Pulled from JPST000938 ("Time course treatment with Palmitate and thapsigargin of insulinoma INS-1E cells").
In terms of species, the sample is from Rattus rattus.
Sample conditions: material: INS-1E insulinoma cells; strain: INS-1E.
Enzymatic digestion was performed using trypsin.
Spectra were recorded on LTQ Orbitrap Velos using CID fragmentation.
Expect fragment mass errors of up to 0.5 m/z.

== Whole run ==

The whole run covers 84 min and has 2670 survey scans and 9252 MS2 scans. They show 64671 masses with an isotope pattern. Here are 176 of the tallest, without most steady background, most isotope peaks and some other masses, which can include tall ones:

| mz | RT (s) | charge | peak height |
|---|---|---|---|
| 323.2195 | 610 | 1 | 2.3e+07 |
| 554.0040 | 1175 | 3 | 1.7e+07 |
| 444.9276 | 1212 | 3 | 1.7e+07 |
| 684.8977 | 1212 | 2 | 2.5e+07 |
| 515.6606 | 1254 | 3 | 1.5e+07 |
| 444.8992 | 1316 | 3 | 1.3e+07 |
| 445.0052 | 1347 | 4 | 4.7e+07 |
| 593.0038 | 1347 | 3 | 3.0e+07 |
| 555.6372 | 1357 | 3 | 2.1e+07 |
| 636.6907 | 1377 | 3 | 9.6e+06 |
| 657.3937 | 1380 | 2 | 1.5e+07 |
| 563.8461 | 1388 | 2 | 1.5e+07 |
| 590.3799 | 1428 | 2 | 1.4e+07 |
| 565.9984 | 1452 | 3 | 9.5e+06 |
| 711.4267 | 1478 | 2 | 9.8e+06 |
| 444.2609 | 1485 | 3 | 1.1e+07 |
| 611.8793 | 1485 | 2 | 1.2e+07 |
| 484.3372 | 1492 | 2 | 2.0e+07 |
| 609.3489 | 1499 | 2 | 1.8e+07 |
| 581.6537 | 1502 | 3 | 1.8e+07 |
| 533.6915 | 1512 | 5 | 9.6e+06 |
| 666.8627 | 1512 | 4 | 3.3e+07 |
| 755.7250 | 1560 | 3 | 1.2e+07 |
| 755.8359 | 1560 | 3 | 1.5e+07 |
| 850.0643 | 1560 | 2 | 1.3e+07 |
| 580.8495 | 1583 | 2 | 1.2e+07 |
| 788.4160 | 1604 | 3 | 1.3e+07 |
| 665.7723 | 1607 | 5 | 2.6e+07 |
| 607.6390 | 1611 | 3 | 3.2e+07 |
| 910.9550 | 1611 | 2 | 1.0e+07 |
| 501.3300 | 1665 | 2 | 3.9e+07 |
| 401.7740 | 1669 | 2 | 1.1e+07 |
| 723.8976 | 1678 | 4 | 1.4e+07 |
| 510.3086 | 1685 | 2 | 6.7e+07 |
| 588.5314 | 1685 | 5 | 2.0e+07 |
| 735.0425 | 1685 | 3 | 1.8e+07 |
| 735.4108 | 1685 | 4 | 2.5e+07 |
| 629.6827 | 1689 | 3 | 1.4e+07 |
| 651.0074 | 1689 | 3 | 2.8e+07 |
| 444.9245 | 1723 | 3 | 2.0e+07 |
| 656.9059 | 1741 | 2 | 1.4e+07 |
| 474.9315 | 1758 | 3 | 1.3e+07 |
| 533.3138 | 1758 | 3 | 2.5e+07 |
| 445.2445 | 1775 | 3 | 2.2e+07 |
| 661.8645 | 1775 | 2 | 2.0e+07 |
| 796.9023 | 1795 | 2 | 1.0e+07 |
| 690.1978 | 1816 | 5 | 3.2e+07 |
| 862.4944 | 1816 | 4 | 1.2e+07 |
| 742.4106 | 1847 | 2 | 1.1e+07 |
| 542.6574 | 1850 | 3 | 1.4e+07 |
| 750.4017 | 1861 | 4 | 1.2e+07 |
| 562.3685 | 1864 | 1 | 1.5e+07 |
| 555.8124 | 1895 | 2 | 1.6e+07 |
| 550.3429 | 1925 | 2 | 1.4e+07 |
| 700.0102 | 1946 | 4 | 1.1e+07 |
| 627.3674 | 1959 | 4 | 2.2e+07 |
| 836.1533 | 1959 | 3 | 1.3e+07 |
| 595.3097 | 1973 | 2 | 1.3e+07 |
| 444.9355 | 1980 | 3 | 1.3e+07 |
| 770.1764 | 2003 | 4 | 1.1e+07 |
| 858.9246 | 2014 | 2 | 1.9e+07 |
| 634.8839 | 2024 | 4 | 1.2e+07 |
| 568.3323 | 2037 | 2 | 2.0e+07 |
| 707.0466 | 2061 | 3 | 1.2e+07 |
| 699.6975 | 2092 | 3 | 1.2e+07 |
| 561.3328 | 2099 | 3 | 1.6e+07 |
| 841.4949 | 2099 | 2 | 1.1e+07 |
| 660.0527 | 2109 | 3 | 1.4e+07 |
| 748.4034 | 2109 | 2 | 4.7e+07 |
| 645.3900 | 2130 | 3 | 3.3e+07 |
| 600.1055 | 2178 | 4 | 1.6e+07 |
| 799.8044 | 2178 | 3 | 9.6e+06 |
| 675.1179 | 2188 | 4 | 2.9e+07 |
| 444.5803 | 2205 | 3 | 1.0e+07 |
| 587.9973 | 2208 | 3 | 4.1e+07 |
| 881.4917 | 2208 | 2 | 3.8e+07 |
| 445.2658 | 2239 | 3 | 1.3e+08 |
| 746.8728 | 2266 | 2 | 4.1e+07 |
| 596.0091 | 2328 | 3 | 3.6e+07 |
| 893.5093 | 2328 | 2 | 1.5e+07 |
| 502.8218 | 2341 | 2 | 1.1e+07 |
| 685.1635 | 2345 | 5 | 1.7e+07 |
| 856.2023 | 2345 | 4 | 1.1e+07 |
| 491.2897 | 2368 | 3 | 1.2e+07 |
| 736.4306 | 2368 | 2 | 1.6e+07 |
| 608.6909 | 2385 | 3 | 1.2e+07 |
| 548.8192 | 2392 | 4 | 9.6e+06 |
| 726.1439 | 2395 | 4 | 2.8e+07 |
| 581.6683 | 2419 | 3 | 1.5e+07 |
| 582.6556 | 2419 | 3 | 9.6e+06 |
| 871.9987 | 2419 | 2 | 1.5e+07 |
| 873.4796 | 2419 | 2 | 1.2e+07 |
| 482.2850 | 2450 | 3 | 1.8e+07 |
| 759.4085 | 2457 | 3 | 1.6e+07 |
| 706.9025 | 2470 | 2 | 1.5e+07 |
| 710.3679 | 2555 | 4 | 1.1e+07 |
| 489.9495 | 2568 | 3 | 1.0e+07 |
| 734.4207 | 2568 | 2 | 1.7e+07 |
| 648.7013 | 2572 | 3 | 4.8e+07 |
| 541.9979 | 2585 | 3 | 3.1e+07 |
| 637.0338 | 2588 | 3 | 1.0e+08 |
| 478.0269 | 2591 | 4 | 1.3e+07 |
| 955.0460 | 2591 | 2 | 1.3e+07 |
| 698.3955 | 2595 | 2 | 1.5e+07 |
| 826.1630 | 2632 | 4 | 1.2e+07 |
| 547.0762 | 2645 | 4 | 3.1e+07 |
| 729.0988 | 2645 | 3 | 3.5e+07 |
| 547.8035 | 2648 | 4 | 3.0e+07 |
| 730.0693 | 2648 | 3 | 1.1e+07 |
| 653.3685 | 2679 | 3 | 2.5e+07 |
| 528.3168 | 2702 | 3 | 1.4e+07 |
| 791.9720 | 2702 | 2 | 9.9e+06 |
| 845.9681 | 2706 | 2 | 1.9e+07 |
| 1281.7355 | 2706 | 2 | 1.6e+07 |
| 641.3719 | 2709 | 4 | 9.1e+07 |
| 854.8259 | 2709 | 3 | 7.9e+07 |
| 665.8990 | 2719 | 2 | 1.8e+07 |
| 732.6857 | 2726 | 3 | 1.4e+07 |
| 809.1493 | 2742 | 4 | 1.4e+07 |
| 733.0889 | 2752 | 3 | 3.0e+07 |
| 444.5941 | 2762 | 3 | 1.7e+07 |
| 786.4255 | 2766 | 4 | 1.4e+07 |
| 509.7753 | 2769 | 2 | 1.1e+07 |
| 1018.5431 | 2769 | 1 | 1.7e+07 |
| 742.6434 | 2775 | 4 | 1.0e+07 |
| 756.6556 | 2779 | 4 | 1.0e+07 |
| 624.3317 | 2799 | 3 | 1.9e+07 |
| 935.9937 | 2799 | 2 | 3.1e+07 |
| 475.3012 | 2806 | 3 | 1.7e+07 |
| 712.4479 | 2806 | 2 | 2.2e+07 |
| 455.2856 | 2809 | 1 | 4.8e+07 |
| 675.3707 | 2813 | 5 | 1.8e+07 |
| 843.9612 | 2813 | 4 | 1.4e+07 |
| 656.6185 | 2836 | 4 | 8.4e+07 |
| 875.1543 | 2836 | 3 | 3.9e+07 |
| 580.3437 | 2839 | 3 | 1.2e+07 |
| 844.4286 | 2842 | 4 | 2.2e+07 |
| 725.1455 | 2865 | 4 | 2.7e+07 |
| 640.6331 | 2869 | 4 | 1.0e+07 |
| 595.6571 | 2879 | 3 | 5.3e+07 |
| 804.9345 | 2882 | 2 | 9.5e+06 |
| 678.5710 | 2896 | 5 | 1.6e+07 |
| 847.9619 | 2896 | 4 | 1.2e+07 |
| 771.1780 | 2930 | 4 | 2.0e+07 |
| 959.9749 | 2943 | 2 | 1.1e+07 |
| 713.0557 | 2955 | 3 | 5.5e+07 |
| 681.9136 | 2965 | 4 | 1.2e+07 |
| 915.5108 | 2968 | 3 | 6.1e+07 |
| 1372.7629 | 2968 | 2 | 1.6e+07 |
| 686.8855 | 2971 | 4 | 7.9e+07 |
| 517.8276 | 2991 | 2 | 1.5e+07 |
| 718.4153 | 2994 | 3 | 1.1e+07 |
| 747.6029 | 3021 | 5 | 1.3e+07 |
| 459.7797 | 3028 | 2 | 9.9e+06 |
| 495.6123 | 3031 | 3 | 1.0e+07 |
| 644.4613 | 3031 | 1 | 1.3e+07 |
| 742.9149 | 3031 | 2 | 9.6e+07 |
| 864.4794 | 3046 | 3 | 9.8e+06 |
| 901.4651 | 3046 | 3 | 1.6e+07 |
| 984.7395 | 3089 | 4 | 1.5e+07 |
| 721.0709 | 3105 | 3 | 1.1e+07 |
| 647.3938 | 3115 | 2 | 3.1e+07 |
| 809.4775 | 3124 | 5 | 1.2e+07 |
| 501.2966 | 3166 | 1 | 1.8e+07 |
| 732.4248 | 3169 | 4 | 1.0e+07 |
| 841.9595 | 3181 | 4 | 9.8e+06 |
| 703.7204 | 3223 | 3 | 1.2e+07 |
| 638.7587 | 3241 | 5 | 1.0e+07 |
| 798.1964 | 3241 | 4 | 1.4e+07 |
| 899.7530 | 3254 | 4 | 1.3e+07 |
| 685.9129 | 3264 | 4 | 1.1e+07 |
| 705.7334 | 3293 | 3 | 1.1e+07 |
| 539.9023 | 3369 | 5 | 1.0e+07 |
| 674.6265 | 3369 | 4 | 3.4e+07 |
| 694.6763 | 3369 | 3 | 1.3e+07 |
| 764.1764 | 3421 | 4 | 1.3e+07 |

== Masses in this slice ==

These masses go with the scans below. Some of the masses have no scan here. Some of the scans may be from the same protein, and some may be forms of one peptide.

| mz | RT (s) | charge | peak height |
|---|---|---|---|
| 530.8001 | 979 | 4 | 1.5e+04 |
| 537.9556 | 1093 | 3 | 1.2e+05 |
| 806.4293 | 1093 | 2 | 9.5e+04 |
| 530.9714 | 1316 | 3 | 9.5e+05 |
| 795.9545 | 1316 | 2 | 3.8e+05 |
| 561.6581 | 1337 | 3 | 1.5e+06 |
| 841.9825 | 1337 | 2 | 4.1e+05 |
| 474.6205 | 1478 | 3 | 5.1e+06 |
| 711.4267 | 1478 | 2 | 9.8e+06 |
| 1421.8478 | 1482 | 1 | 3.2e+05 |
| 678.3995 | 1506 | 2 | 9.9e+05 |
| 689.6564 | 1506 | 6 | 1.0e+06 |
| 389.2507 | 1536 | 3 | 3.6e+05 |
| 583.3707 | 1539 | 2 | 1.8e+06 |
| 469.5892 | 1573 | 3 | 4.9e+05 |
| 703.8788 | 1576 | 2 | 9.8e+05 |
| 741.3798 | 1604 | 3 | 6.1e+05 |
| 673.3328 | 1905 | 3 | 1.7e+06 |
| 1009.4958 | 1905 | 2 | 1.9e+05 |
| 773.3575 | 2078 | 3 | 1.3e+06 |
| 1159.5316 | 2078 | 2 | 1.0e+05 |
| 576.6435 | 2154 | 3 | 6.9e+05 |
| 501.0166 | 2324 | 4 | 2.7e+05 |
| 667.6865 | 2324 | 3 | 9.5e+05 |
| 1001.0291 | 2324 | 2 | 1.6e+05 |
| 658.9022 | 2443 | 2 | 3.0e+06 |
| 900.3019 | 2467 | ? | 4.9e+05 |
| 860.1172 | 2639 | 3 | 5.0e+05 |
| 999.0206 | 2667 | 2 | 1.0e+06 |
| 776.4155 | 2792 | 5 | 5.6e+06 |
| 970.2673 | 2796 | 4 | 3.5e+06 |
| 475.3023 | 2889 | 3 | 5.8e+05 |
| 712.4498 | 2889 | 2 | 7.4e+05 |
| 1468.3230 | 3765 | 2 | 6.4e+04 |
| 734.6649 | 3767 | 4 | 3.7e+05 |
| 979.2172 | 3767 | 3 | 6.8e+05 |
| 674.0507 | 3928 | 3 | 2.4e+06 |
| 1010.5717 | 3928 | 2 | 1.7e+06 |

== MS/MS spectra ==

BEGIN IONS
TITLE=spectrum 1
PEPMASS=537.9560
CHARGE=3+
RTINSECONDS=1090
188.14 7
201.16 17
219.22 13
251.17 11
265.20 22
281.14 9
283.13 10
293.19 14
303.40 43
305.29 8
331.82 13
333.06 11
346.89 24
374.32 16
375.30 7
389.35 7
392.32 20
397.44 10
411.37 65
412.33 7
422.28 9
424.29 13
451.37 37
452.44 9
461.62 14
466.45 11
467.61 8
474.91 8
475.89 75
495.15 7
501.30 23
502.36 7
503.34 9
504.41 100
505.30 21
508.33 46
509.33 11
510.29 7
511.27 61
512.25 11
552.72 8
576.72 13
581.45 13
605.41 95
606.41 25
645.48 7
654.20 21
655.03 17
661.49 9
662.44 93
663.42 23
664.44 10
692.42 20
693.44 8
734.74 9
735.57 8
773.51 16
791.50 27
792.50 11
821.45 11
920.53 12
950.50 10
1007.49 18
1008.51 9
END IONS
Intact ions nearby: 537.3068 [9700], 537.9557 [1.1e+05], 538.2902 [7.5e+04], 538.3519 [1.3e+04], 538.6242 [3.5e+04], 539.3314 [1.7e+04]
Proposed sequence: [iTRAQ8plex]-SHYEEGPGK[iTRAQ8plex] - 0.99
From: Cytochrome c oxidase subunit 7C, mitochondrial (Cox7c, P80432, Rattus norvegicus)
Peak identities:
m/z 451.37: y1
m/z 508.33: y2
m/z 605.41: y3
m/z 303.40: y3(2+)
m/z 662.44: y4
m/z 331.82: y4(2+)
m/z 791.50: y5
m/z 920.53: y6
m/z 392.32: b1
m/z 265.20: b2(2+)
m/z 692.42: b3
m/z 346.89: b3(2+)
m/z 821.45: b4
m/z 411.37: b4(2+)
m/z 950.50: b5
m/z 475.89: b5(2+)
m/z 1007.49: b6
m/z 504.41: b6(2+)
m/z 552.72: b7(2+)
m/z 581.45: b8(2+)
m/z 645.48: y4-17
m/z 773.51: y5-18
m/z 511.27: b2-18
m/z 501.30: a2
m/z 452.44: y1 iso1
m/z 509.33: y2 iso1
m/z 512.25: b2-18 iso1
m/z 606.41: y3 iso1
m/z 663.42: y4 iso1
m/z 693.44: b3 iso1
m/z 792.50: y5 iso1
m/z 1008.51: b6 iso1

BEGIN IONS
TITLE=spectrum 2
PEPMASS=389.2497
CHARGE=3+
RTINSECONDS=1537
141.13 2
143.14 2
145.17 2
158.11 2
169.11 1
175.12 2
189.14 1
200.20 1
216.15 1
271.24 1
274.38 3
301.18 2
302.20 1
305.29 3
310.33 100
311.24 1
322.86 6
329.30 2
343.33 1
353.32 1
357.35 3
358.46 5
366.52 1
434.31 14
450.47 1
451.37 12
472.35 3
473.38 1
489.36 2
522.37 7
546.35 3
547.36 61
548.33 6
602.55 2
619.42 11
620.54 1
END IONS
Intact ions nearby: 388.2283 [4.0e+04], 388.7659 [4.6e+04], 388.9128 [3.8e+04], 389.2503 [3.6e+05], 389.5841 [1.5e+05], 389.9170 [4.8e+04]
Proposed sequence: [iTRAQ8plex]-ELALIFR - 0.60
From: Guanine deaminase (Gda, Q9WTT6, Rattus norvegicus), if the peptide is right
Peak identities:
m/z 175.12: y1
m/z 619.42: y5
m/z 310.33: y5(2+)
m/z 434.31: b1
m/z 547.36: b2
m/z 158.11: y1-17
m/z 357.35: b4-18(2+)
m/z 620.54: y5 iso1

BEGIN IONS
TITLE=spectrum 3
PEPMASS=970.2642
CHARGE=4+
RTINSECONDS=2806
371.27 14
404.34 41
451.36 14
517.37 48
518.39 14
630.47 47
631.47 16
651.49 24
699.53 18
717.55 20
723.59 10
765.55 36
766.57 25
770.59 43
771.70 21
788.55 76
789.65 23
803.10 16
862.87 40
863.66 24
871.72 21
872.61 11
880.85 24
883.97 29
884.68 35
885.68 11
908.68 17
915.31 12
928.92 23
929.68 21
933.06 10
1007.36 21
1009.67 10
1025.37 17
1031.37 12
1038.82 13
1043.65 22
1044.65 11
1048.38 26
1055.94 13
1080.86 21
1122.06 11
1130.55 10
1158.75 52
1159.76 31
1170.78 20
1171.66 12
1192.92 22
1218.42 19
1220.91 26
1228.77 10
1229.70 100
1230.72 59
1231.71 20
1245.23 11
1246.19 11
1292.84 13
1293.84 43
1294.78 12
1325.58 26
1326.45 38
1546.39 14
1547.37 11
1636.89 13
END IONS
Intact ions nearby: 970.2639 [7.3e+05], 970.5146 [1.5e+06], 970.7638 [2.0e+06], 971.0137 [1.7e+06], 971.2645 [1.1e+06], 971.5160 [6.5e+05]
Proposed sequence: [iTRAQ8plex]-VIISAPSADAPM[Oxidation]FVM[Oxidation]GVNHEK[iTRAQ8plex]YDNSLK[iTRAQ8plex] - 0.98
From: Glyceraldehyde-3-phosphate dehydrogenase (Gapdh, P04797, Rattus norvegicus)
Peak identities:
m/z 451.36: y1
m/z 651.49: y3
m/z 765.55: y4
m/z 871.72: y9(2+)
m/z 1325.58: y17(2+)
m/z 883.97: y17(3+)
m/z 404.34: b1
m/z 517.37: b2
m/z 630.47: b3
m/z 717.55: b4
m/z 788.55: b5
m/z 1158.75: b9
m/z 1229.70: b10
m/z 1038.82: b23(3+)
m/z 699.53: b4-18
m/z 770.59: b5-18
m/z 1043.65: y6 or b8
m/z 518.39: b2 iso1
m/z 631.47: b3 iso1
m/z 771.70: b5-18 iso1
m/z 789.65: b5 iso1
m/z 1159.76: b9 iso1
m/z 1230.72: b10 iso1

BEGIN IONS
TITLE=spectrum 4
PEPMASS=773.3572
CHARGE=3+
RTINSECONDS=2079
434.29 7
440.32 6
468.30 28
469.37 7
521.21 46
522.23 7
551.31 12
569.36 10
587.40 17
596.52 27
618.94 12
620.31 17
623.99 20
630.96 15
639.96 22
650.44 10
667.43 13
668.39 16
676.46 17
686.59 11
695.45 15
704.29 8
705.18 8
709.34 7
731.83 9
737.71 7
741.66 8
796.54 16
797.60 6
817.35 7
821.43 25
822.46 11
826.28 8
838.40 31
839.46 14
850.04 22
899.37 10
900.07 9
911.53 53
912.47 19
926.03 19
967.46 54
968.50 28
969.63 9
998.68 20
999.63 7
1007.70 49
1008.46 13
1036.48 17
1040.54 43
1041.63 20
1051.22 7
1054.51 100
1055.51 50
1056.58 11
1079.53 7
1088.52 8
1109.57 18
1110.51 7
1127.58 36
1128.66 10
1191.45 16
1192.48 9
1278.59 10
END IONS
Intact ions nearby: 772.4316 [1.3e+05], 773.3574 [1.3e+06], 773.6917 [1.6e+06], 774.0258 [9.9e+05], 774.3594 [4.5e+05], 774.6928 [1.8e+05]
Proposed sequence: [iTRAQ8plex]-YTVQDESHSEW[Dioxidation]VSC[Carbamidomethyl]VR - 0.90
From: Small ribosomal subunit protein RACK1 (Rack1, P63245, Rattus norvegicus)
Peak identities:
m/z 434.29: y3
m/z 521.21: y4
m/z 620.31: y5
m/z 838.40: y6
m/z 967.46: y7
m/z 1054.51: y8
m/z 1191.45: y9
m/z 596.52: y9(2+)
m/z 1278.59: y10
m/z 639.96: y10(2+)
m/z 704.29: y11(2+)
m/z 926.03: y15(2+)
m/z 468.30: b1
m/z 569.36: b2
m/z 668.39: b3
m/z 796.54: b4
m/z 911.53: b5
m/z 1040.54: b6
m/z 1127.58: b7
m/z 676.46: b9(2+)
m/z 850.04: b11(2+)
m/z 899.37: b12(2+)
m/z 1036.48: y8-18
m/z 587.40: y9-18(2+)
m/z 630.96: y10-18(2+)
m/z 695.45: y11-18(2+)
m/z 650.44: b3-18
m/z 1109.57: b7-18
m/z 623.99: b8-18(2+)
m/z 667.43: b9-18(2+)
m/z 731.83: b10-18(2+)
m/z 440.32: a1
m/z 551.31: b2-18 or y13(3+)
m/z 469.37: b1 iso1
m/z 522.23: y4 iso1
m/z 797.60: b4 iso1
m/z 839.46: y6 iso1
m/z 912.47: b5 iso1
m/z 968.50: y7 iso1
m/z 1041.63: b6 iso1
m/z 1055.51: y8 iso1
m/z 1128.66: b7 iso1
m/z 1192.48: y9 iso1

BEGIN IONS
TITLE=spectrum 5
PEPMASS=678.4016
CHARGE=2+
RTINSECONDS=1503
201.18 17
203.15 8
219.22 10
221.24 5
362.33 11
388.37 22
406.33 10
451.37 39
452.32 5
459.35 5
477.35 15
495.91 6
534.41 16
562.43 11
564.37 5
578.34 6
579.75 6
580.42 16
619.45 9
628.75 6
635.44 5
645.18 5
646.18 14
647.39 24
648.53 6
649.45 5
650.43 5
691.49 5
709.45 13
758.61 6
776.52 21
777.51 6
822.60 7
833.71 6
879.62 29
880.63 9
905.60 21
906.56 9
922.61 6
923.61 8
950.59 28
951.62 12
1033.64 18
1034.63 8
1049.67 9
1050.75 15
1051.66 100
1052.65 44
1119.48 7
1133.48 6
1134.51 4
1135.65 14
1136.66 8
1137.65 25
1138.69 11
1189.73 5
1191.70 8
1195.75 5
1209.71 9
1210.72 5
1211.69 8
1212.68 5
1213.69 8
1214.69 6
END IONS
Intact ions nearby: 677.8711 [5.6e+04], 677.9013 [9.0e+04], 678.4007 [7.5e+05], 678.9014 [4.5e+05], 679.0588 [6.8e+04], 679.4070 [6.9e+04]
Proposed sequence: [iTRAQ8plex]-TAGLEEK[iTRAQ8plex] - 0.99
From: Importin 5 (Ipo5, A0ABK0LAL4, Rattus norvegicus)
Peak identities:
m/z 451.37: y1
m/z 580.42: y2
m/z 709.45: y3
m/z 822.60: y4
m/z 879.62: y5
m/z 950.59: y6
m/z 406.33: b1
m/z 477.35: b2
m/z 534.41: b3
m/z 647.39: b4
m/z 776.52: b5
m/z 905.60: b6
m/z 562.43: y2-18
m/z 691.49: y3-18
m/z 459.35: b2-18
m/z 758.61: b5-18
m/z 619.45: a4
m/z 452.32: y1 iso1
m/z 648.53: b4 iso1
m/z 777.51: b5 iso1
m/z 880.63: y5 iso1
m/z 906.56: b6 iso1
m/z 951.62: y6 iso1

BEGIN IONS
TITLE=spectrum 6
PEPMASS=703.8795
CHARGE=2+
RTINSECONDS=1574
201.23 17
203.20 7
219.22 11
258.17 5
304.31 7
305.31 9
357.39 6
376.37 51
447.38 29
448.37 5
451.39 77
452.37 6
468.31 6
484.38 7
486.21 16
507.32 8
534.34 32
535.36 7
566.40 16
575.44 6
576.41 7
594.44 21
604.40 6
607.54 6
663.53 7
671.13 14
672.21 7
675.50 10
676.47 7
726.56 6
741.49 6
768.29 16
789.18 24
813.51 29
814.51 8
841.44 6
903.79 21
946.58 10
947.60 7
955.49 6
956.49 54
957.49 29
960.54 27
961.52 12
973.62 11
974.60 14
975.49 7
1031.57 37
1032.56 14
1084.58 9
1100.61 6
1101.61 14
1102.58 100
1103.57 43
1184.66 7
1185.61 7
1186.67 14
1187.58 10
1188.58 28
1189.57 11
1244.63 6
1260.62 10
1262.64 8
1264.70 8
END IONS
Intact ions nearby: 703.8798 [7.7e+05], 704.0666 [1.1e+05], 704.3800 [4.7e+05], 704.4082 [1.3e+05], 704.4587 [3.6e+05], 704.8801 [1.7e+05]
Proposed sequence: [iTRAQ8plex]-AAFSC[Carbamidomethyl]DK[iTRAQ8plex] - 0.99
From: Glyceraldehyde-3-phosphate dehydrogenase (Gapdh, P04797, Rattus norvegicus)
Peak identities:
m/z 451.39: y1
m/z 726.56: y3
m/z 813.51: y4
m/z 960.54: y5
m/z 1031.57: y6
m/z 376.37: b1
m/z 447.38: b2
m/z 594.44: b3
m/z 841.44: b5
m/z 956.49: b6
m/z 507.32: y6-18(2+)
m/z 576.41: b3-18
m/z 663.53: b4-18
m/z 566.40: y2 or a3
m/z 448.37: b2 iso1
m/z 452.37: y1 iso1
m/z 814.51: y4 iso1
m/z 957.49: b6 iso1
m/z 961.52: y5 iso1
m/z 1032.56: y6 iso1

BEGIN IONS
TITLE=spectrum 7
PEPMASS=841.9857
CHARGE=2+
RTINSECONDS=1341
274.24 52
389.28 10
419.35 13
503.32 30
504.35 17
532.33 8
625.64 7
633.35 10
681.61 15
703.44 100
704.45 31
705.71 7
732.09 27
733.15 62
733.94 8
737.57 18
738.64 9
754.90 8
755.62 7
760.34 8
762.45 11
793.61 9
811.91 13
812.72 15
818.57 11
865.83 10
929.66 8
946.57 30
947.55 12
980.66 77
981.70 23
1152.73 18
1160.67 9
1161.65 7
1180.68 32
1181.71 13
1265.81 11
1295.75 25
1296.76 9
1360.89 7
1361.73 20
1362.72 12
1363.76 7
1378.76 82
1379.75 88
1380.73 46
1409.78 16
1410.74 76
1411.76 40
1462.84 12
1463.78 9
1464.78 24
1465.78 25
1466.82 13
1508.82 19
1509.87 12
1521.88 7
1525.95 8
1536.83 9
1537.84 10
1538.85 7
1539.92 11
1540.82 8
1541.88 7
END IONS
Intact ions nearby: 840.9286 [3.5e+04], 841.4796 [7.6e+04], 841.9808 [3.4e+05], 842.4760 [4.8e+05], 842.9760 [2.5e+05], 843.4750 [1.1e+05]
Proposed sequence: [iTRAQ8plex]-K[iTRAQ8plex]QDAESLQR - 0.99
From: Farnesyl pyrophosphate synthase (Fdps, P05369, Rattus norvegicus)
Peak identities:
m/z 503.32: y4
m/z 703.44: y6
m/z 818.57: y7
m/z 946.57: y8
m/z 737.57: b1
m/z 980.66: b3
m/z 1180.68: b5
m/z 1508.82: b8
m/z 754.90: b8(2+)
m/z 1152.73: a5
m/z 704.45: y6 iso1
m/z 738.64: b1 iso1
m/z 947.55: y8 iso1
m/z 981.70: b3 iso1
m/z 1181.71: b5 iso1
m/z 1509.87: b8 iso1

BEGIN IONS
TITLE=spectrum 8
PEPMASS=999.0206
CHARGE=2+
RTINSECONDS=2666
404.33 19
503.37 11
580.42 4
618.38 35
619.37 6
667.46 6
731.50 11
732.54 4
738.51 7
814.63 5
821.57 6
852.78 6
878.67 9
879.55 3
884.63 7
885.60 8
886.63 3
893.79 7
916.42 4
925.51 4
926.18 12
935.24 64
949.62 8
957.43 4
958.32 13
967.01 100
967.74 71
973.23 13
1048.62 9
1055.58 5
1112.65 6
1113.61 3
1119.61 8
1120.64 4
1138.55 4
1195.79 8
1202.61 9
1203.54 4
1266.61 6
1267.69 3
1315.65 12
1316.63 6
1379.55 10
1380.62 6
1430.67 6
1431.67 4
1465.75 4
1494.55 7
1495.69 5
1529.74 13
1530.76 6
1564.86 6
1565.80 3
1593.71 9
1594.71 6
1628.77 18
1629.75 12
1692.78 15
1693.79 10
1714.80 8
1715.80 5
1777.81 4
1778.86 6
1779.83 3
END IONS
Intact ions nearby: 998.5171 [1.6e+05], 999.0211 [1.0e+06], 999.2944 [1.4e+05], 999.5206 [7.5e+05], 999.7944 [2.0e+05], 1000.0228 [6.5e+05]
Proposed sequence: [iTRAQ8plex]-VVDLM[Oxidation]AYM[Oxidation]ASK[iTRAQ8plex]E - 0.99
From: Glyceraldehyde-3-phosphate dehydrogenase (Gapdh, P04797, Rattus norvegicus)
Peak identities:
m/z 580.42: y2
m/z 667.46: y3
m/z 738.51: y4
m/z 885.60: y5
m/z 1048.62: y6
m/z 1119.61: y7
m/z 1266.61: y8
m/z 1379.55: y9
m/z 1593.71: y11
m/z 404.33: b1
m/z 503.37: b2
m/z 618.38: b3
m/z 731.50: b4
m/z 878.67: b5
m/z 949.62: b6
m/z 1112.65: b7
m/z 925.51: b11(2+)
m/z 619.37: b3 iso1
m/z 732.54: b4 iso1
m/z 879.55: b5 iso1
m/z 886.63: y5 iso1
m/z 1113.61: b7 iso1
m/z 1120.64: y7 iso1
m/z 1267.69: y8 iso1
m/z 1380.62: y9 iso1
m/z 1594.71: y11 iso1

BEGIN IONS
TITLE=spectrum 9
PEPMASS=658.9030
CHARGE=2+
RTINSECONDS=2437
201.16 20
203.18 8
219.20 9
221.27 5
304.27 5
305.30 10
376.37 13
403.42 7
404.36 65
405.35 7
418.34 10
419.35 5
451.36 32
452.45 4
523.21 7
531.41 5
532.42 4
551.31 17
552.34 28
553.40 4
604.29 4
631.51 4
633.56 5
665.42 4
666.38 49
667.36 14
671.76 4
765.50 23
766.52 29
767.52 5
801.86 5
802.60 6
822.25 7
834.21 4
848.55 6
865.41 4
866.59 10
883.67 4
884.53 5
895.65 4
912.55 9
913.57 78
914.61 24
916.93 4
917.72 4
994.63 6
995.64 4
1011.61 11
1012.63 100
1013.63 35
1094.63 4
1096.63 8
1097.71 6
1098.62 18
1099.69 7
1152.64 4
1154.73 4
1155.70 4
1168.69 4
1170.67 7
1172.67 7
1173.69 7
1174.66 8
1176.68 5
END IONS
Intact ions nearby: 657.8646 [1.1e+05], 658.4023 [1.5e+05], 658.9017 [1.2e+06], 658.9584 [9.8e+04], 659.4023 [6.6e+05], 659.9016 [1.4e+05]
Proposed sequence: no confident match

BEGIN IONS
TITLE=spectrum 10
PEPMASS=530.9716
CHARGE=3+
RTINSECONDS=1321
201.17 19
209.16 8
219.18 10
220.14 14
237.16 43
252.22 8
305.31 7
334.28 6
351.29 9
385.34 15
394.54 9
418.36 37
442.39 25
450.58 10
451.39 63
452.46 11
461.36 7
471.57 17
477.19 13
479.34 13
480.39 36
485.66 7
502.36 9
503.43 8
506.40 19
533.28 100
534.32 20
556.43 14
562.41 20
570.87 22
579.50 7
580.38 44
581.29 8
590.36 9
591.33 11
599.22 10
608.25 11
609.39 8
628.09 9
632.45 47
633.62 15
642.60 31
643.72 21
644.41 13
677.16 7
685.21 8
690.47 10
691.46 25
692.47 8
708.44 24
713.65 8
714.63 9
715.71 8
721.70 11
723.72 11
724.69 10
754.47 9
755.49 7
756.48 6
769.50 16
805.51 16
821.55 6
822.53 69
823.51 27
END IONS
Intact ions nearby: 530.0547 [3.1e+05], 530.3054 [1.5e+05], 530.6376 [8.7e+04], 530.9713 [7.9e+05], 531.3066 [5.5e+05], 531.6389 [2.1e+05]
Proposed sequence: [iTRAQ8plex]-LDVHNQEK[iTRAQ8plex] - 0.99
From: Farnesyl pyrophosphate synthase (Fdps, P05369, Rattus norvegicus)
Peak identities:
m/z 451.39: y1
m/z 580.38: y2
m/z 708.44: y3
m/z 822.53: y4
m/z 480.39: y5(2+)
m/z 418.36: b1
m/z 533.28: b2
m/z 632.45: b3
m/z 769.50: b4
m/z 385.34: b4(2+)
m/z 442.39: b5(2+)
m/z 506.40: b6(2+)
m/z 570.87: b7(2+)
m/z 690.47: y3-18
m/z 691.46: y3-17
m/z 805.51: y4-17
m/z 452.46: y1 iso1
m/z 534.32: b2 iso1
m/z 581.29: y2 iso1
m/z 633.62: b3 iso1
m/z 692.47: y3-17 iso1
m/z 823.51: y4 iso1

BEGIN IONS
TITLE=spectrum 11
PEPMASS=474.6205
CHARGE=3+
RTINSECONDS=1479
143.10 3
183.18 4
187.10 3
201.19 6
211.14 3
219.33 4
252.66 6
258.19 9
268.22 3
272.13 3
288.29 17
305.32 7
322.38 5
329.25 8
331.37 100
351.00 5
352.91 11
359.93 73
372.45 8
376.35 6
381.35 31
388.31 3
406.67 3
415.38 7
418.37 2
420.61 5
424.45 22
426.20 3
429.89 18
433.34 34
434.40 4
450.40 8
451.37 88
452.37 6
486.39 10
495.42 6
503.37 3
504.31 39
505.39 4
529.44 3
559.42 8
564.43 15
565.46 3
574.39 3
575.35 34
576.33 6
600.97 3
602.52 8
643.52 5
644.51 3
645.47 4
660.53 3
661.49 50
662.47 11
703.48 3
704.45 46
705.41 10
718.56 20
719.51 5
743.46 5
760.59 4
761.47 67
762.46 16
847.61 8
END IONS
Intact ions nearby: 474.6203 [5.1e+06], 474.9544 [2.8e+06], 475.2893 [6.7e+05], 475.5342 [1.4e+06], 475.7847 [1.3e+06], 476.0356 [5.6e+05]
Proposed sequence: [iTRAQ8plex]-QAAEGPLK[iTRAQ8plex] - 0.99
From: Glyceraldehyde-3-phosphate dehydrogenase (Gapdh, P04797, Rattus norvegicus)
Peak identities:
m/z 451.37: y1
m/z 564.43: y2
m/z 661.49: y3
m/z 331.37: y3(2+)
m/z 718.56: y4
m/z 359.93: y4(2+)
m/z 847.61: y5
m/z 424.45: y5(2+)
m/z 495.42: y7(2+)
m/z 433.34: b1
m/z 504.31: b2
m/z 575.35: b3
m/z 288.29: b3(2+)
m/z 704.45: b4
m/z 352.91: b4(2+)
m/z 761.47: b5
m/z 381.35: b5(2+)
m/z 429.89: b6(2+)
m/z 643.52: y3-18
m/z 743.46: b5-18
m/z 372.45: b5-18(2+)
m/z 452.37: y1 iso1
m/z 505.39: b2 iso1
m/z 565.46: y2 iso1
m/z 576.33: b3 iso1
m/z 662.47: y3 iso1
m/z 705.41: b4 iso1
m/z 719.51: y4 iso1
m/z 762.46: b5 iso1

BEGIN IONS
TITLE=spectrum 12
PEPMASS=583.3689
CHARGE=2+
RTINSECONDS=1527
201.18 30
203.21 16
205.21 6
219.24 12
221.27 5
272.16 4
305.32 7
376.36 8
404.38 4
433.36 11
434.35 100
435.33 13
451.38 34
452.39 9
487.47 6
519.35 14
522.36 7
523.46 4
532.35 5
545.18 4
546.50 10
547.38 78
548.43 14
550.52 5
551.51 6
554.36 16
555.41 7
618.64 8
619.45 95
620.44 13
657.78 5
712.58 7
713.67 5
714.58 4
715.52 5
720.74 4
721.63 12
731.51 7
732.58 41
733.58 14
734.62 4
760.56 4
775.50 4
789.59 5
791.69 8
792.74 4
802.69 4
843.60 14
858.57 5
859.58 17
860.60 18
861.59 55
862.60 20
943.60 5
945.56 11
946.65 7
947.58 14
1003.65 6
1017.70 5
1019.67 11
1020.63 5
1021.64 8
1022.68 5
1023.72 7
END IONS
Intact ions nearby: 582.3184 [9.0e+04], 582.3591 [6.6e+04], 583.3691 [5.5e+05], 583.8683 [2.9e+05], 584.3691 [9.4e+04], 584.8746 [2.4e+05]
Proposed sequence: [iTRAQ8plex]-ELALIFR - 0.95
From: Guanine deaminase (Gda, Q9WTT6, Rattus norvegicus)
Peak identities:
m/z 435.33: y3
m/z 548.43: y4
m/z 619.45: y5
m/z 732.58: y6
m/z 434.35: b1
m/z 547.38: b2
m/z 731.51: b4
m/z 305.32: y2-17
m/z 715.52: y6-17
m/z 519.35: a2
m/z 620.44: y5 iso1
m/z 733.58: y6 iso1

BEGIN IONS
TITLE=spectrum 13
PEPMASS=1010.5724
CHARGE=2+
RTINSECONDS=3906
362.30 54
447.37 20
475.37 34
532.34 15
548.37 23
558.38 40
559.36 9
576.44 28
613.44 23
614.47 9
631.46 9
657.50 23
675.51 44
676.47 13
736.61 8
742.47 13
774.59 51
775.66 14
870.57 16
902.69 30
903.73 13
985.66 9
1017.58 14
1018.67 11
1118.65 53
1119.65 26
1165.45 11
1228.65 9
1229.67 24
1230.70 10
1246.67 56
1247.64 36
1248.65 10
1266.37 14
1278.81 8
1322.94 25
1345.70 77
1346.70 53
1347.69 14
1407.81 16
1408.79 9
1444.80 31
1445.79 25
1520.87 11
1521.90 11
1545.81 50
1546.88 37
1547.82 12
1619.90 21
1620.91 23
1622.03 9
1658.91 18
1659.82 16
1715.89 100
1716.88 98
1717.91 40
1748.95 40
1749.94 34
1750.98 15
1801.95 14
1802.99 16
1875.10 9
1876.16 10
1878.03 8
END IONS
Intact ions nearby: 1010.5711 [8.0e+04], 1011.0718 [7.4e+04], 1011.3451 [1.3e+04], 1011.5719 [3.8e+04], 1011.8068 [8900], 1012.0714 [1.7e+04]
Proposed sequence: [iTRAQ8plex]-GLTVVQTFQELVEPR - 0.99
From: Farnesyl pyrophosphate synthase (Fdps, P05369, Rattus norvegicus)
Peak identities:
m/z 613.44: y5
m/z 742.47: y6
m/z 870.57: y7
m/z 1017.58: y8
m/z 1118.65: y9
m/z 1246.67: y10
m/z 1345.70: y11
m/z 1444.80: y12
m/z 1545.81: y13
m/z 1658.91: y14
m/z 362.30: b1
m/z 475.37: b2
m/z 576.44: b3
m/z 675.51: b4
m/z 774.59: b5
m/z 902.69: b6
m/z 1278.81: b9
m/z 1407.81: b10
m/z 1520.87: b11
m/z 1619.90: b12
m/z 1748.95: b13
m/z 1228.65: y10-18
m/z 1229.67: y10-17
m/z 558.38: b3-18
m/z 657.50: b4-18
m/z 985.66: b7-18
m/z 447.37: a2
m/z 548.37: a3
m/z 559.36: b3-18 iso1
m/z 614.47: y5 iso1
m/z 676.47: b4 iso1
m/z 775.66: b5 iso1
m/z 903.73: b6 iso1
m/z 1018.67: y8 iso1
m/z 1119.65: y9 iso1
m/z 1230.70: y10-17 iso1
m/z 1247.64: y10 iso1
m/z 1346.70: y11 iso1
m/z 1408.79: b10 iso1
m/z 1445.79: y12 iso1
m/z 1521.90: b11 iso1
m/z 1546.88: y13 iso1
m/z 1620.91: b12 iso1
m/z 1659.82: y14 iso1
m/z 1749.94: b13 iso1

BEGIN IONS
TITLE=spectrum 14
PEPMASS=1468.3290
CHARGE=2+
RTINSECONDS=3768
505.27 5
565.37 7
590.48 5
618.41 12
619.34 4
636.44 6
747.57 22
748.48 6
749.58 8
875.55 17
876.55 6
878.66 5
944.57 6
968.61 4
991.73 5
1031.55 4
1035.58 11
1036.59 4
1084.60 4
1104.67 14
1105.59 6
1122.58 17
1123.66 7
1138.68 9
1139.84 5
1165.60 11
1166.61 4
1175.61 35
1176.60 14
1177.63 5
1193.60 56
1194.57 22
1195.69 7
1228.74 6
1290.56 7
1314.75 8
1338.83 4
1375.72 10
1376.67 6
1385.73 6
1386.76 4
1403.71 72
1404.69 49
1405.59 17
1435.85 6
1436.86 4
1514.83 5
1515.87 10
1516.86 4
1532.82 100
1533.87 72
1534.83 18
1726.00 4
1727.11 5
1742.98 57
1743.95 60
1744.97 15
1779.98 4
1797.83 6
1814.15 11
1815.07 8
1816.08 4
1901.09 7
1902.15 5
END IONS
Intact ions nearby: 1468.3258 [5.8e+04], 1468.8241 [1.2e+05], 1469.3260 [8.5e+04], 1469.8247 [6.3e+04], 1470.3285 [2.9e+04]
Proposed sequence: [iTRAQ8plex]-SLIEQC[Carbamidomethyl]SAPLPPSIFLELANK[iTRAQ8plex] - 0.99
From: Farnesyl pyrophosphate synthase (Fdps, P05369, Rattus norvegicus)
Peak identities:
m/z 565.37: y2
m/z 636.44: y3
m/z 749.58: y4
m/z 878.66: y5
m/z 991.73: y6
m/z 1138.68: y7
m/z 1338.83: y9
m/z 1435.85: y10
m/z 1532.82: y11
m/z 1742.98: y13
m/z 1814.15: y14
m/z 1901.09: y15
m/z 505.27: b2
m/z 618.41: b3
m/z 747.57: b4
m/z 875.55: b5
m/z 1035.58: b6
m/z 1122.58: b7
m/z 1193.60: b8
m/z 1290.56: b9
m/z 1403.71: b10
m/z 1514.83: y11-18
m/z 1515.87: y11-17
m/z 1726.00: y13-17
m/z 1104.67: b7-18
m/z 1175.61: b8-18
m/z 1385.73: b10-18
m/z 1779.98: b14-18
m/z 590.48: a3
m/z 1165.60: a8
m/z 1375.72: a10
m/z 748.48: b4 iso1
m/z 876.55: b5 iso1
m/z 1036.59: b6 iso1
m/z 1123.66: b7 iso1
m/z 1139.84: y7 iso1
m/z 1194.57: b8 iso1
m/z 1404.69: b10 iso1
m/z 1436.86: y10 iso1
m/z 1516.86: y11-17 iso1
m/z 1533.87: y11 iso1
m/z 1727.11: y13-17 iso1
m/z 1743.95: y13 iso1
m/z 1815.07: y14 iso1
m/z 1902.15: y15 iso1

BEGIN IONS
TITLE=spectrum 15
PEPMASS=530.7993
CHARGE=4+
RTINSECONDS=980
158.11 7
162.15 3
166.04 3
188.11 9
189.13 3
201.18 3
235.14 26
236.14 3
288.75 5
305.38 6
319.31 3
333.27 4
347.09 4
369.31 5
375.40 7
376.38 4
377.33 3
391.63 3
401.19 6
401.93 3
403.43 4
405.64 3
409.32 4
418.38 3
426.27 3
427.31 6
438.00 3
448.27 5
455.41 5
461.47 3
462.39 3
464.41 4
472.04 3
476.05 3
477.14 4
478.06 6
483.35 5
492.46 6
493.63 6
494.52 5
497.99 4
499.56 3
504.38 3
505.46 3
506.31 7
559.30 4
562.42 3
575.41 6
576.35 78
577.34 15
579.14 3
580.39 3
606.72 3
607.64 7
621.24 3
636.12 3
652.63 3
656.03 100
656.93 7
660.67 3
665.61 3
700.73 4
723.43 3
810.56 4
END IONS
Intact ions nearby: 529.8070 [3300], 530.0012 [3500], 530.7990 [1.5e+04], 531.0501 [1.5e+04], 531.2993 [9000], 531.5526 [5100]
Proposed sequence: [iTRAQ8plex]-RDPHPGEPEK[iTRAQ8plex]PPR - 0.99
From: Myelin expression factor 2 (Myef2, A0A0G2K402, Rattus norvegicus)
Peak identities:
m/z 369.31: y3
m/z 656.03: y9(2+)
m/z 576.35: b2
m/z 810.56: b4
m/z 577.34: b2 iso1

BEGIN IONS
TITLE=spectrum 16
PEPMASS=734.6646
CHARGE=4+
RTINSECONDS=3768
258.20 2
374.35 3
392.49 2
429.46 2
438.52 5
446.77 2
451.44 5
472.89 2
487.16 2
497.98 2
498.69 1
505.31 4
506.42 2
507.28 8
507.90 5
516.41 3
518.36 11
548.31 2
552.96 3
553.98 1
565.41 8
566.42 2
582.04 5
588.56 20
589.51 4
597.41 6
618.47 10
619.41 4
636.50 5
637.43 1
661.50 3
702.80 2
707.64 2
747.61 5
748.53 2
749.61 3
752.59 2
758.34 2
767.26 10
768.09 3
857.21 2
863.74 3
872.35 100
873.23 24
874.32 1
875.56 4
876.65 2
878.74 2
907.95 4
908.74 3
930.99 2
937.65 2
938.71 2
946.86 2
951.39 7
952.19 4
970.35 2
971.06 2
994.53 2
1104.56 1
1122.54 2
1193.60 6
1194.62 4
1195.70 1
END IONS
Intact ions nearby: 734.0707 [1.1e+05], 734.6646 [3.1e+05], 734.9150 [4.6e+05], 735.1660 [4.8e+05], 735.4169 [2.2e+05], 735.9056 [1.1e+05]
The same neutral mass as scan 14, in a different charge state and at about the same time. Shared peaks include that scan's b2, b3, b4, b5, b8, y2, y3 and y4.
Proposed sequence: [iTRAQ8plex]-SLIEQC[Carbamidomethyl]SAPLPPSIFLELANK[iTRAQ8plex] - 0.99
From: Farnesyl pyrophosphate synthase (Fdps, P05369, Rattus norvegicus)
Peak identities:
m/z 451.44: y1
m/z 565.41: y2
m/z 636.50: y3
m/z 749.61: y4
m/z 767.26: y11(2+)
m/z 872.35: y13(2+)
m/z 951.39: y15(2+)
m/z 505.31: b2
m/z 618.47: b3
m/z 747.61: b4
m/z 875.56: b5
m/z 518.36: b6(2+)
m/z 1193.60: b8
m/z 588.56: b8-18(2+)
m/z 506.42: b2 iso1
m/z 566.42: y2 iso1
m/z 637.43: y3 iso1
m/z 748.53: b4 iso1
m/z 876.65: b5 iso1
m/z 1194.62: b8 iso1

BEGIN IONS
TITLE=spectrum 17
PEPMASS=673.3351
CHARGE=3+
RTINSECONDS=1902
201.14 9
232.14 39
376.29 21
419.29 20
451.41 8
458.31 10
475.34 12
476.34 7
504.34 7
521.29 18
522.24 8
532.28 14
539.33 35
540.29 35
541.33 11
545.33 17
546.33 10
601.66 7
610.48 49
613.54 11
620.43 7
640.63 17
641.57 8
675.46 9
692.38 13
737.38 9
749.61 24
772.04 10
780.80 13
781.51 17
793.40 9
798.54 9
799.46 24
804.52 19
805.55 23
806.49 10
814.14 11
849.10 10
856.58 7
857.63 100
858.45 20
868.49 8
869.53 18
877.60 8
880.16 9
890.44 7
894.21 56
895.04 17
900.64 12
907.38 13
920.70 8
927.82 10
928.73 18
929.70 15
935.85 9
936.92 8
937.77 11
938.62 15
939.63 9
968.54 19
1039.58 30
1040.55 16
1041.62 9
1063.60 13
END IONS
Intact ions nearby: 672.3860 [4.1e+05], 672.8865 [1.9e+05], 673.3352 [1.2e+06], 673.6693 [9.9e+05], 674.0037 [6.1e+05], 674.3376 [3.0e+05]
Proposed sequence: [iTRAQ8plex]-SEYDRGVNTFSPEGR - 0.99
From: Proteasome subunit alpha type (Psma5, F7FLA6, Rattus norvegicus)
Peak identities:
m/z 232.14: y2
m/z 458.31: y4
m/z 545.33: y5
m/z 692.38: y6
m/z 793.40: y7
m/z 907.38: y8
m/z 1063.60: y10
m/z 532.28: y10(2+)
m/z 610.48: y11(2+)
m/z 749.61: y13(2+)
m/z 814.14: y14(2+)
m/z 521.29: b2
m/z 799.46: b4
m/z 613.54: b8(2+)
m/z 737.38: b10(2+)
m/z 780.80: b11(2+)
m/z 894.21: b13(2+)
m/z 890.44: y8-17
m/z 772.04: b11-18(2+)
m/z 522.24: b2 iso1

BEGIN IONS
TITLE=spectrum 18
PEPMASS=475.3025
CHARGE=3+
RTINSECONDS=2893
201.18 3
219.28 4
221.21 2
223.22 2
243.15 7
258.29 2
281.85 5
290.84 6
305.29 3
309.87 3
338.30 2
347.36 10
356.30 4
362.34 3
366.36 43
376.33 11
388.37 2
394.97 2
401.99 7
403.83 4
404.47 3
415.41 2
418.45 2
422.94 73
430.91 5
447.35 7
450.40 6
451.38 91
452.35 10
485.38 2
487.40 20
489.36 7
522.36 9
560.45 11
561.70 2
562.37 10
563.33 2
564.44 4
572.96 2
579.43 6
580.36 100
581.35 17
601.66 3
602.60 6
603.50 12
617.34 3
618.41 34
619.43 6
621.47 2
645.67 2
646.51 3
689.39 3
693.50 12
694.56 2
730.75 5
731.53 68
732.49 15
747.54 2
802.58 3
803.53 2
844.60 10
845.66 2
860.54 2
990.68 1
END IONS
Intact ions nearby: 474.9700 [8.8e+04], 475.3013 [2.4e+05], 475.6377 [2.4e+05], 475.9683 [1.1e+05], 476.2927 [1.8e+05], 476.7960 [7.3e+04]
Proposed sequence: [iTRAQ8plex]-AIELLEK[iTRAQ8plex] - 0.85; [iTRAQ8plex]-ALELLEK[iTRAQ8plex] - 0.10
The sequence fits with Ile and with Leu.
From: Protein lin-7 homolog C (Lin7c, Q792I0, Rattus norvegicus) (or a close relative)
Peak identities for the first candidate:
m/z 451.38: y1
m/z 580.36: y2
m/z 290.84: y2(2+)
m/z 693.50: y3
m/z 347.36: y3(2+)
m/z 403.83: y4(2+)
m/z 376.33: b1
m/z 489.36: b2
m/z 618.41: b3
m/z 731.53: b4
m/z 366.36: b4(2+)
m/z 844.60: b5
m/z 422.94: b5(2+)
m/z 487.40: b6(2+)
m/z 562.37: y2-18
m/z 452.35: y1 iso1
m/z 581.35: y2 iso1
m/z 619.43: b3 iso1
m/z 694.56: y3 iso1
m/z 732.49: b4 iso1
m/z 845.66: b5 iso1

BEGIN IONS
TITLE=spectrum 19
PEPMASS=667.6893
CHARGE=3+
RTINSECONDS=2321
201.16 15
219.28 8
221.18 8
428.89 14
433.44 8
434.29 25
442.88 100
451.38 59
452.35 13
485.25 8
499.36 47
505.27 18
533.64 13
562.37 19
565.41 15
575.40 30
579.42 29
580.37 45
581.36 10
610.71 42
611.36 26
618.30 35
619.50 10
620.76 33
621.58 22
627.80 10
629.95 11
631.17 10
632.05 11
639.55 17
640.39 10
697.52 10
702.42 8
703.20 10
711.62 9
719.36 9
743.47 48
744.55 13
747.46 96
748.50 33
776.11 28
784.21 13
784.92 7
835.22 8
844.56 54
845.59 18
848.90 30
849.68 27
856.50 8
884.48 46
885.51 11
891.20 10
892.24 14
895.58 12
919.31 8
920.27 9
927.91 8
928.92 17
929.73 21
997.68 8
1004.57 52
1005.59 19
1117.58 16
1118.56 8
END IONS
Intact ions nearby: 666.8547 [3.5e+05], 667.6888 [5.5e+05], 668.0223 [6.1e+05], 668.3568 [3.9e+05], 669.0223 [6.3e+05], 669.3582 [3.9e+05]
Proposed sequence: [iTRAQ8plex]-EALEHLC[Carbamidomethyl]TYEK[iTRAQ8plex] - 0.99
From: N(alpha)-acetyltransferase 15, NatA auxiliary subunit (Naa15, D3ZD89, Rattus norvegicus)
Peak identities:
m/z 451.38: y1
m/z 580.37: y2
m/z 743.47: y3
m/z 844.56: y4
m/z 1004.57: y5
m/z 1117.58: y6
m/z 627.80: y7(2+)
m/z 505.27: b2
m/z 618.30: b3
m/z 747.46: b4
m/z 884.48: b5
m/z 442.88: b5(2+)
m/z 997.68: b6
m/z 499.36: b6(2+)
m/z 579.42: b7(2+)
m/z 629.95: b8(2+)
m/z 711.62: b9(2+)
m/z 562.37: y2-18
m/z 702.42: b9-18(2+)
m/z 856.50: a5
m/z 452.35: y1 iso1
m/z 581.36: y2 iso1
m/z 744.55: y3 iso1
m/z 748.50: b4 iso1
m/z 845.59: y4 iso1
m/z 885.51: b5 iso1
m/z 1005.59: y5 iso1
m/z 1118.56: y6 iso1

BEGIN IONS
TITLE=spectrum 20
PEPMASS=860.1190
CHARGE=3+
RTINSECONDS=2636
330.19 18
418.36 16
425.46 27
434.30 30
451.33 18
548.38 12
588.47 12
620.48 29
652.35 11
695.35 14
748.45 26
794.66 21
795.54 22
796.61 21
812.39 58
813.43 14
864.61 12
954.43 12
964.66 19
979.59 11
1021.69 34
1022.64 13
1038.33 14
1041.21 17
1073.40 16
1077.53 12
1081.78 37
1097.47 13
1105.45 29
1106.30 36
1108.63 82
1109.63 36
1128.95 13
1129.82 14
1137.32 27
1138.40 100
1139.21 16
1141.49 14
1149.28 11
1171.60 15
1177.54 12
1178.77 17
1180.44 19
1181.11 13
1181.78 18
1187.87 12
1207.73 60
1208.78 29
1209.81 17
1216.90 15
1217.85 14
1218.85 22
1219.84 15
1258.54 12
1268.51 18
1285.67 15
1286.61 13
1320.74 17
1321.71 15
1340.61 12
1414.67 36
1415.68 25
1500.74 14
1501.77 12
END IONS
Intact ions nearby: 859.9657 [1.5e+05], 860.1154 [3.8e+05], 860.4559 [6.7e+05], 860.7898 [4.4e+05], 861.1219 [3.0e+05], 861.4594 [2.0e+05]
Proposed sequence: [iTRAQ8plex]-EM[Oxidation]AC[Carbamidomethyl]PYSVLVSGDIK[iTRAQ8plex]ER - 0.99
From: Family with sequence similarity 98, member B (Fam98b, D4AE02, Rattus norvegicus)
Peak identities:
m/z 425.46: y4(2+)
m/z 964.66: y5
m/z 1021.69: y6
m/z 1108.63: y7
m/z 1207.73: y8
m/z 1320.74: y9
m/z 1073.40: y16(2+)
m/z 434.30: b1
m/z 652.35: b3
m/z 812.39: b4
m/z 1258.54: b8
m/z 1138.40: b15(2+)
m/z 1141.49: b7-18
m/z 813.43: b4 iso1
m/z 1022.64: y6 iso1
m/z 1109.63: y7 iso1
m/z 1208.78: y8 iso1
m/z 1321.71: y9 iso1

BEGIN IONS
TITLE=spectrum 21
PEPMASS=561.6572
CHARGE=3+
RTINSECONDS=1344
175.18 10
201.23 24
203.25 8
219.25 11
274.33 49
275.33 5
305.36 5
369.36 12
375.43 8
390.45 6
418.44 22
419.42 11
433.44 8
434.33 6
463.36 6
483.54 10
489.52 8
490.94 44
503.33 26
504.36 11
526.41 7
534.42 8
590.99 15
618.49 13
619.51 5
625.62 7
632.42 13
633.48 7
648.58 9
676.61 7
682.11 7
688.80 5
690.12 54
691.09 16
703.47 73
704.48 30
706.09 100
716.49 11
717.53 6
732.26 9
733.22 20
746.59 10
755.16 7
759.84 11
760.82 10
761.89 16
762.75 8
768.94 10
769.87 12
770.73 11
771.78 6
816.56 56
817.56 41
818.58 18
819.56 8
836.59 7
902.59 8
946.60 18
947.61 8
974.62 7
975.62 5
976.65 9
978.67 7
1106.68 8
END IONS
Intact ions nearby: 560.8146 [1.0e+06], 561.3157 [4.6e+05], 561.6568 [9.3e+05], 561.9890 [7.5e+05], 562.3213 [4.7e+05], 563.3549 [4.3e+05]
The same neutral mass as scan 7, at another charge and at about the same time. Recurring here: scan 7's b8(2+), y4, y6 and y8.
Proposed sequence: [iTRAQ8plex]-K[iTRAQ8plex]QDAESLQR - 0.99
From: Farnesyl pyrophosphate synthase (Fdps, P05369, Rattus norvegicus)
Peak identities:
m/z 175.18: y1
m/z 503.33: y4
m/z 632.42: y5
m/z 703.47: y6
m/z 946.60: y8
m/z 369.36: b1(2+)
m/z 433.44: b2(2+)
m/z 490.94: b3(2+)
m/z 526.41: b4(2+)
m/z 590.99: b5(2+)
m/z 755.16: b8(2+)
m/z 625.62: b6-18(2+)
m/z 682.11: b7-18(2+)
m/z 504.36: y4 iso1
m/z 633.48: y5 iso1
m/z 704.48: y6 iso1
m/z 947.61: y8 iso1

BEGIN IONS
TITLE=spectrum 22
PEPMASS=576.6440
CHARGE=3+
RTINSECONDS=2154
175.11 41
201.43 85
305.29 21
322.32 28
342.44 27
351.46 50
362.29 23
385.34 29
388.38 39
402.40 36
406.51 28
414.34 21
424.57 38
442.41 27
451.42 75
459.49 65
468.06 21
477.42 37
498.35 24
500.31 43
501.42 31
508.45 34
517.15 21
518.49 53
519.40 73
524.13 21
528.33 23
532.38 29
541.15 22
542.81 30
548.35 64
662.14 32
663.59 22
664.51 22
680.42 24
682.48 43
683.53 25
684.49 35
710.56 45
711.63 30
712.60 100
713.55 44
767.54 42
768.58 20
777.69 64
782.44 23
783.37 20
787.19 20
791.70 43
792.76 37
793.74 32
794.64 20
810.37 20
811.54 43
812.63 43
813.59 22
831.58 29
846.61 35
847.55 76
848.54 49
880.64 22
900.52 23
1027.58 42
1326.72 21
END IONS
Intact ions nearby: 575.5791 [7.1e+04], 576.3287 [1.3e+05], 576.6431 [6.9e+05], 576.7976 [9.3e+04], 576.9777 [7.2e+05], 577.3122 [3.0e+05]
Proposed sequence: [iTRAQ8plex]-TLYESELADARR - 0.99
From: Lamin B2 (Lmnb2, D3ZLC1, Rattus norvegicus)
Peak identities:
m/z 175.11: y1
m/z 402.40: y3
m/z 351.46: y6(2+)
m/z 459.49: y8(2+)
m/z 524.13: y9(2+)
m/z 662.14: y11(2+)
m/z 519.40: b2
m/z 682.48: b3
m/z 811.54: b4
m/z 1027.58: b6
m/z 1326.72: b9
m/z 777.69: b11(2+)
m/z 385.34: y3-17
m/z 342.44: y6-18(2+)
m/z 900.52: y8-17

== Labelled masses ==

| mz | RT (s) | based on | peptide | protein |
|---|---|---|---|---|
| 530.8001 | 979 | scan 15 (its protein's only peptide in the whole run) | [iTRAQ8plex]-RDPHPGEPEK[iTRAQ8plex]PPR | Myef2 (rests on one peptide) |
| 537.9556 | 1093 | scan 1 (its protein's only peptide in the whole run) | [iTRAQ8plex]-SHYEEGPGK[iTRAQ8plex] | Cox7c (rests on one peptide) |
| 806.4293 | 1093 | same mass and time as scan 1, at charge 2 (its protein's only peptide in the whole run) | [iTRAQ8plex]-SHYEEGPGK[iTRAQ8plex] | Cox7c (rests on one peptide) |
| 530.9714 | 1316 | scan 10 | [iTRAQ8plex]-LDVHNQEK[iTRAQ8plex] | Fdps |
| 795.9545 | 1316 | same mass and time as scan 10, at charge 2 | [iTRAQ8plex]-LDVHNQEK[iTRAQ8plex] | Fdps |
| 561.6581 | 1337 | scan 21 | [iTRAQ8plex]-K[iTRAQ8plex]QDAESLQR | Fdps |
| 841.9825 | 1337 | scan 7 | [iTRAQ8plex]-K[iTRAQ8plex]QDAESLQR | Fdps |
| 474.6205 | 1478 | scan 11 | [iTRAQ8plex]-QAAEGPLK[iTRAQ8plex] | Gapdh |
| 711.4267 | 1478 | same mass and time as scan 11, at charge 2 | [iTRAQ8plex]-QAAEGPLK[iTRAQ8plex] | Gapdh |
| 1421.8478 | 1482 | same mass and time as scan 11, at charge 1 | [iTRAQ8plex]-QAAEGPLK[iTRAQ8plex] | Gapdh |
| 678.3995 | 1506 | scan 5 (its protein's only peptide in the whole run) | [iTRAQ8plex]-TAGLEEK[iTRAQ8plex] | Ipo5 (rests on one peptide) |
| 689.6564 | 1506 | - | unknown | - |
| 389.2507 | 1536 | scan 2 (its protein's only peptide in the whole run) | [iTRAQ8plex]-ELALIFR (uncertain) | Gda, if the peptide is right (rests on one peptide) |
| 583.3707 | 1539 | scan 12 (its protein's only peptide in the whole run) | [iTRAQ8plex]-ELALIFR | Gda (rests on one peptide) |
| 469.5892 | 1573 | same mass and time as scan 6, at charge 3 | [iTRAQ8plex]-AAFSC[Carbamidomethyl]DK[iTRAQ8plex] | Gapdh |
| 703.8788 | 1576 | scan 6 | [iTRAQ8plex]-AAFSC[Carbamidomethyl]DK[iTRAQ8plex] | Gapdh |
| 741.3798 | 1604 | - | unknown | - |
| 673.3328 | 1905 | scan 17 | [iTRAQ8plex]-SEYDRGVNTFSPEGR | Psma5 |
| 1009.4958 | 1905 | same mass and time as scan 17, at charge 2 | [iTRAQ8plex]-SEYDRGVNTFSPEGR | Psma5 |
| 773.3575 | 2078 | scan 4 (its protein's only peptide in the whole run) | [iTRAQ8plex]-YTVQDESHSEW[Dioxidation]VSC[Carbamidomethyl]VR | Rack1 (rests on one peptide) |
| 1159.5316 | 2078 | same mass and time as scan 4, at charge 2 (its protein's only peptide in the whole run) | [iTRAQ8plex]-YTVQDESHSEW[Dioxidation]VSC[Carbamidomethyl]VR | Rack1 (rests on one peptide) |
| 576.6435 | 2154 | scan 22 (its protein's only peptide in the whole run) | [iTRAQ8plex]-TLYESELADARR | Lmnb2 (rests on one peptide) |
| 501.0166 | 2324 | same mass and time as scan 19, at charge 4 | [iTRAQ8plex]-EALEHLC[Carbamidomethyl]TYEK[iTRAQ8plex] | Naa15 |
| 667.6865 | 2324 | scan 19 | [iTRAQ8plex]-EALEHLC[Carbamidomethyl]TYEK[iTRAQ8plex] | Naa15 |
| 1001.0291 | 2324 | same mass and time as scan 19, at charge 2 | [iTRAQ8plex]-EALEHLC[Carbamidomethyl]TYEK[iTRAQ8plex] | Naa15 |
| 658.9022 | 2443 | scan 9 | unknown | - |
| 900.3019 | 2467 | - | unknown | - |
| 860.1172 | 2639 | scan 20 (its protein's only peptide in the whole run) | [iTRAQ8plex]-EM[Oxidation]AC[Carbamidomethyl]PYSVLVSGDIK[iTRAQ8plex]ER | Fam98b (rests on one peptide) |
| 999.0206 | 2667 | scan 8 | [iTRAQ8plex]-VVDLM[Oxidation]AYM[Oxidation]ASK[iTRAQ8plex]E | Gapdh |
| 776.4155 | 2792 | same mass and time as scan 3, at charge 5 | [iTRAQ8plex]-VIISAPSADAPM[Oxidation]FVM[Oxidation]GVNHEK[iTRAQ8plex]YDNSLK[iTRAQ8plex] | Gapdh |
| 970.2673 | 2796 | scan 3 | [iTRAQ8plex]-VIISAPSADAPM[Oxidation]FVM[Oxidation]GVNHEK[iTRAQ8plex]YDNSLK[iTRAQ8plex] | Gapdh |
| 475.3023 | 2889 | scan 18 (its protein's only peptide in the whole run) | [iTRAQ8plex]-AIELLEK[iTRAQ8plex] | Lin7c (or a close relative) (rests on one peptide) |
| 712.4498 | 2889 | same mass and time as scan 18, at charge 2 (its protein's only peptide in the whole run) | [iTRAQ8plex]-AIELLEK[iTRAQ8plex] | Lin7c (or a close relative) (rests on one peptide) |
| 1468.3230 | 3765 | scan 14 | [iTRAQ8plex]-SLIEQC[Carbamidomethyl]SAPLPPSIFLELANK[iTRAQ8plex] | Fdps |
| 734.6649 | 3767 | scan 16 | [iTRAQ8plex]-SLIEQC[Carbamidomethyl]SAPLPPSIFLELANK[iTRAQ8plex] | Fdps |
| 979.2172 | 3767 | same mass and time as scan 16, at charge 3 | [iTRAQ8plex]-SLIEQC[Carbamidomethyl]SAPLPPSIFLELANK[iTRAQ8plex] | Fdps |
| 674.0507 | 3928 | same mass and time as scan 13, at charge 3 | [iTRAQ8plex]-GLTVVQTFQELVEPR | Fdps |
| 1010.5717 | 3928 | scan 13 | [iTRAQ8plex]-GLTVVQTFQELVEPR | Fdps |

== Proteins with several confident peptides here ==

- Scans 3, 6, 8 and 11: 4 peptides of Glyceraldehyde-3-phosphate dehydrogenase (Gapdh, P04797, Rattus norvegicus). These scans cover residues 19-25, 117-143, 262-269 and 322-333 of its 333 residues.
- Scans 7, 10, 13, 14, 16 and 21: 4 peptides of Farnesyl pyrophosphate synthase (Fdps, P05369, Rattus norvegicus). These scans cover residues 7-14, 61-84 and 327-347 of its 353 residues.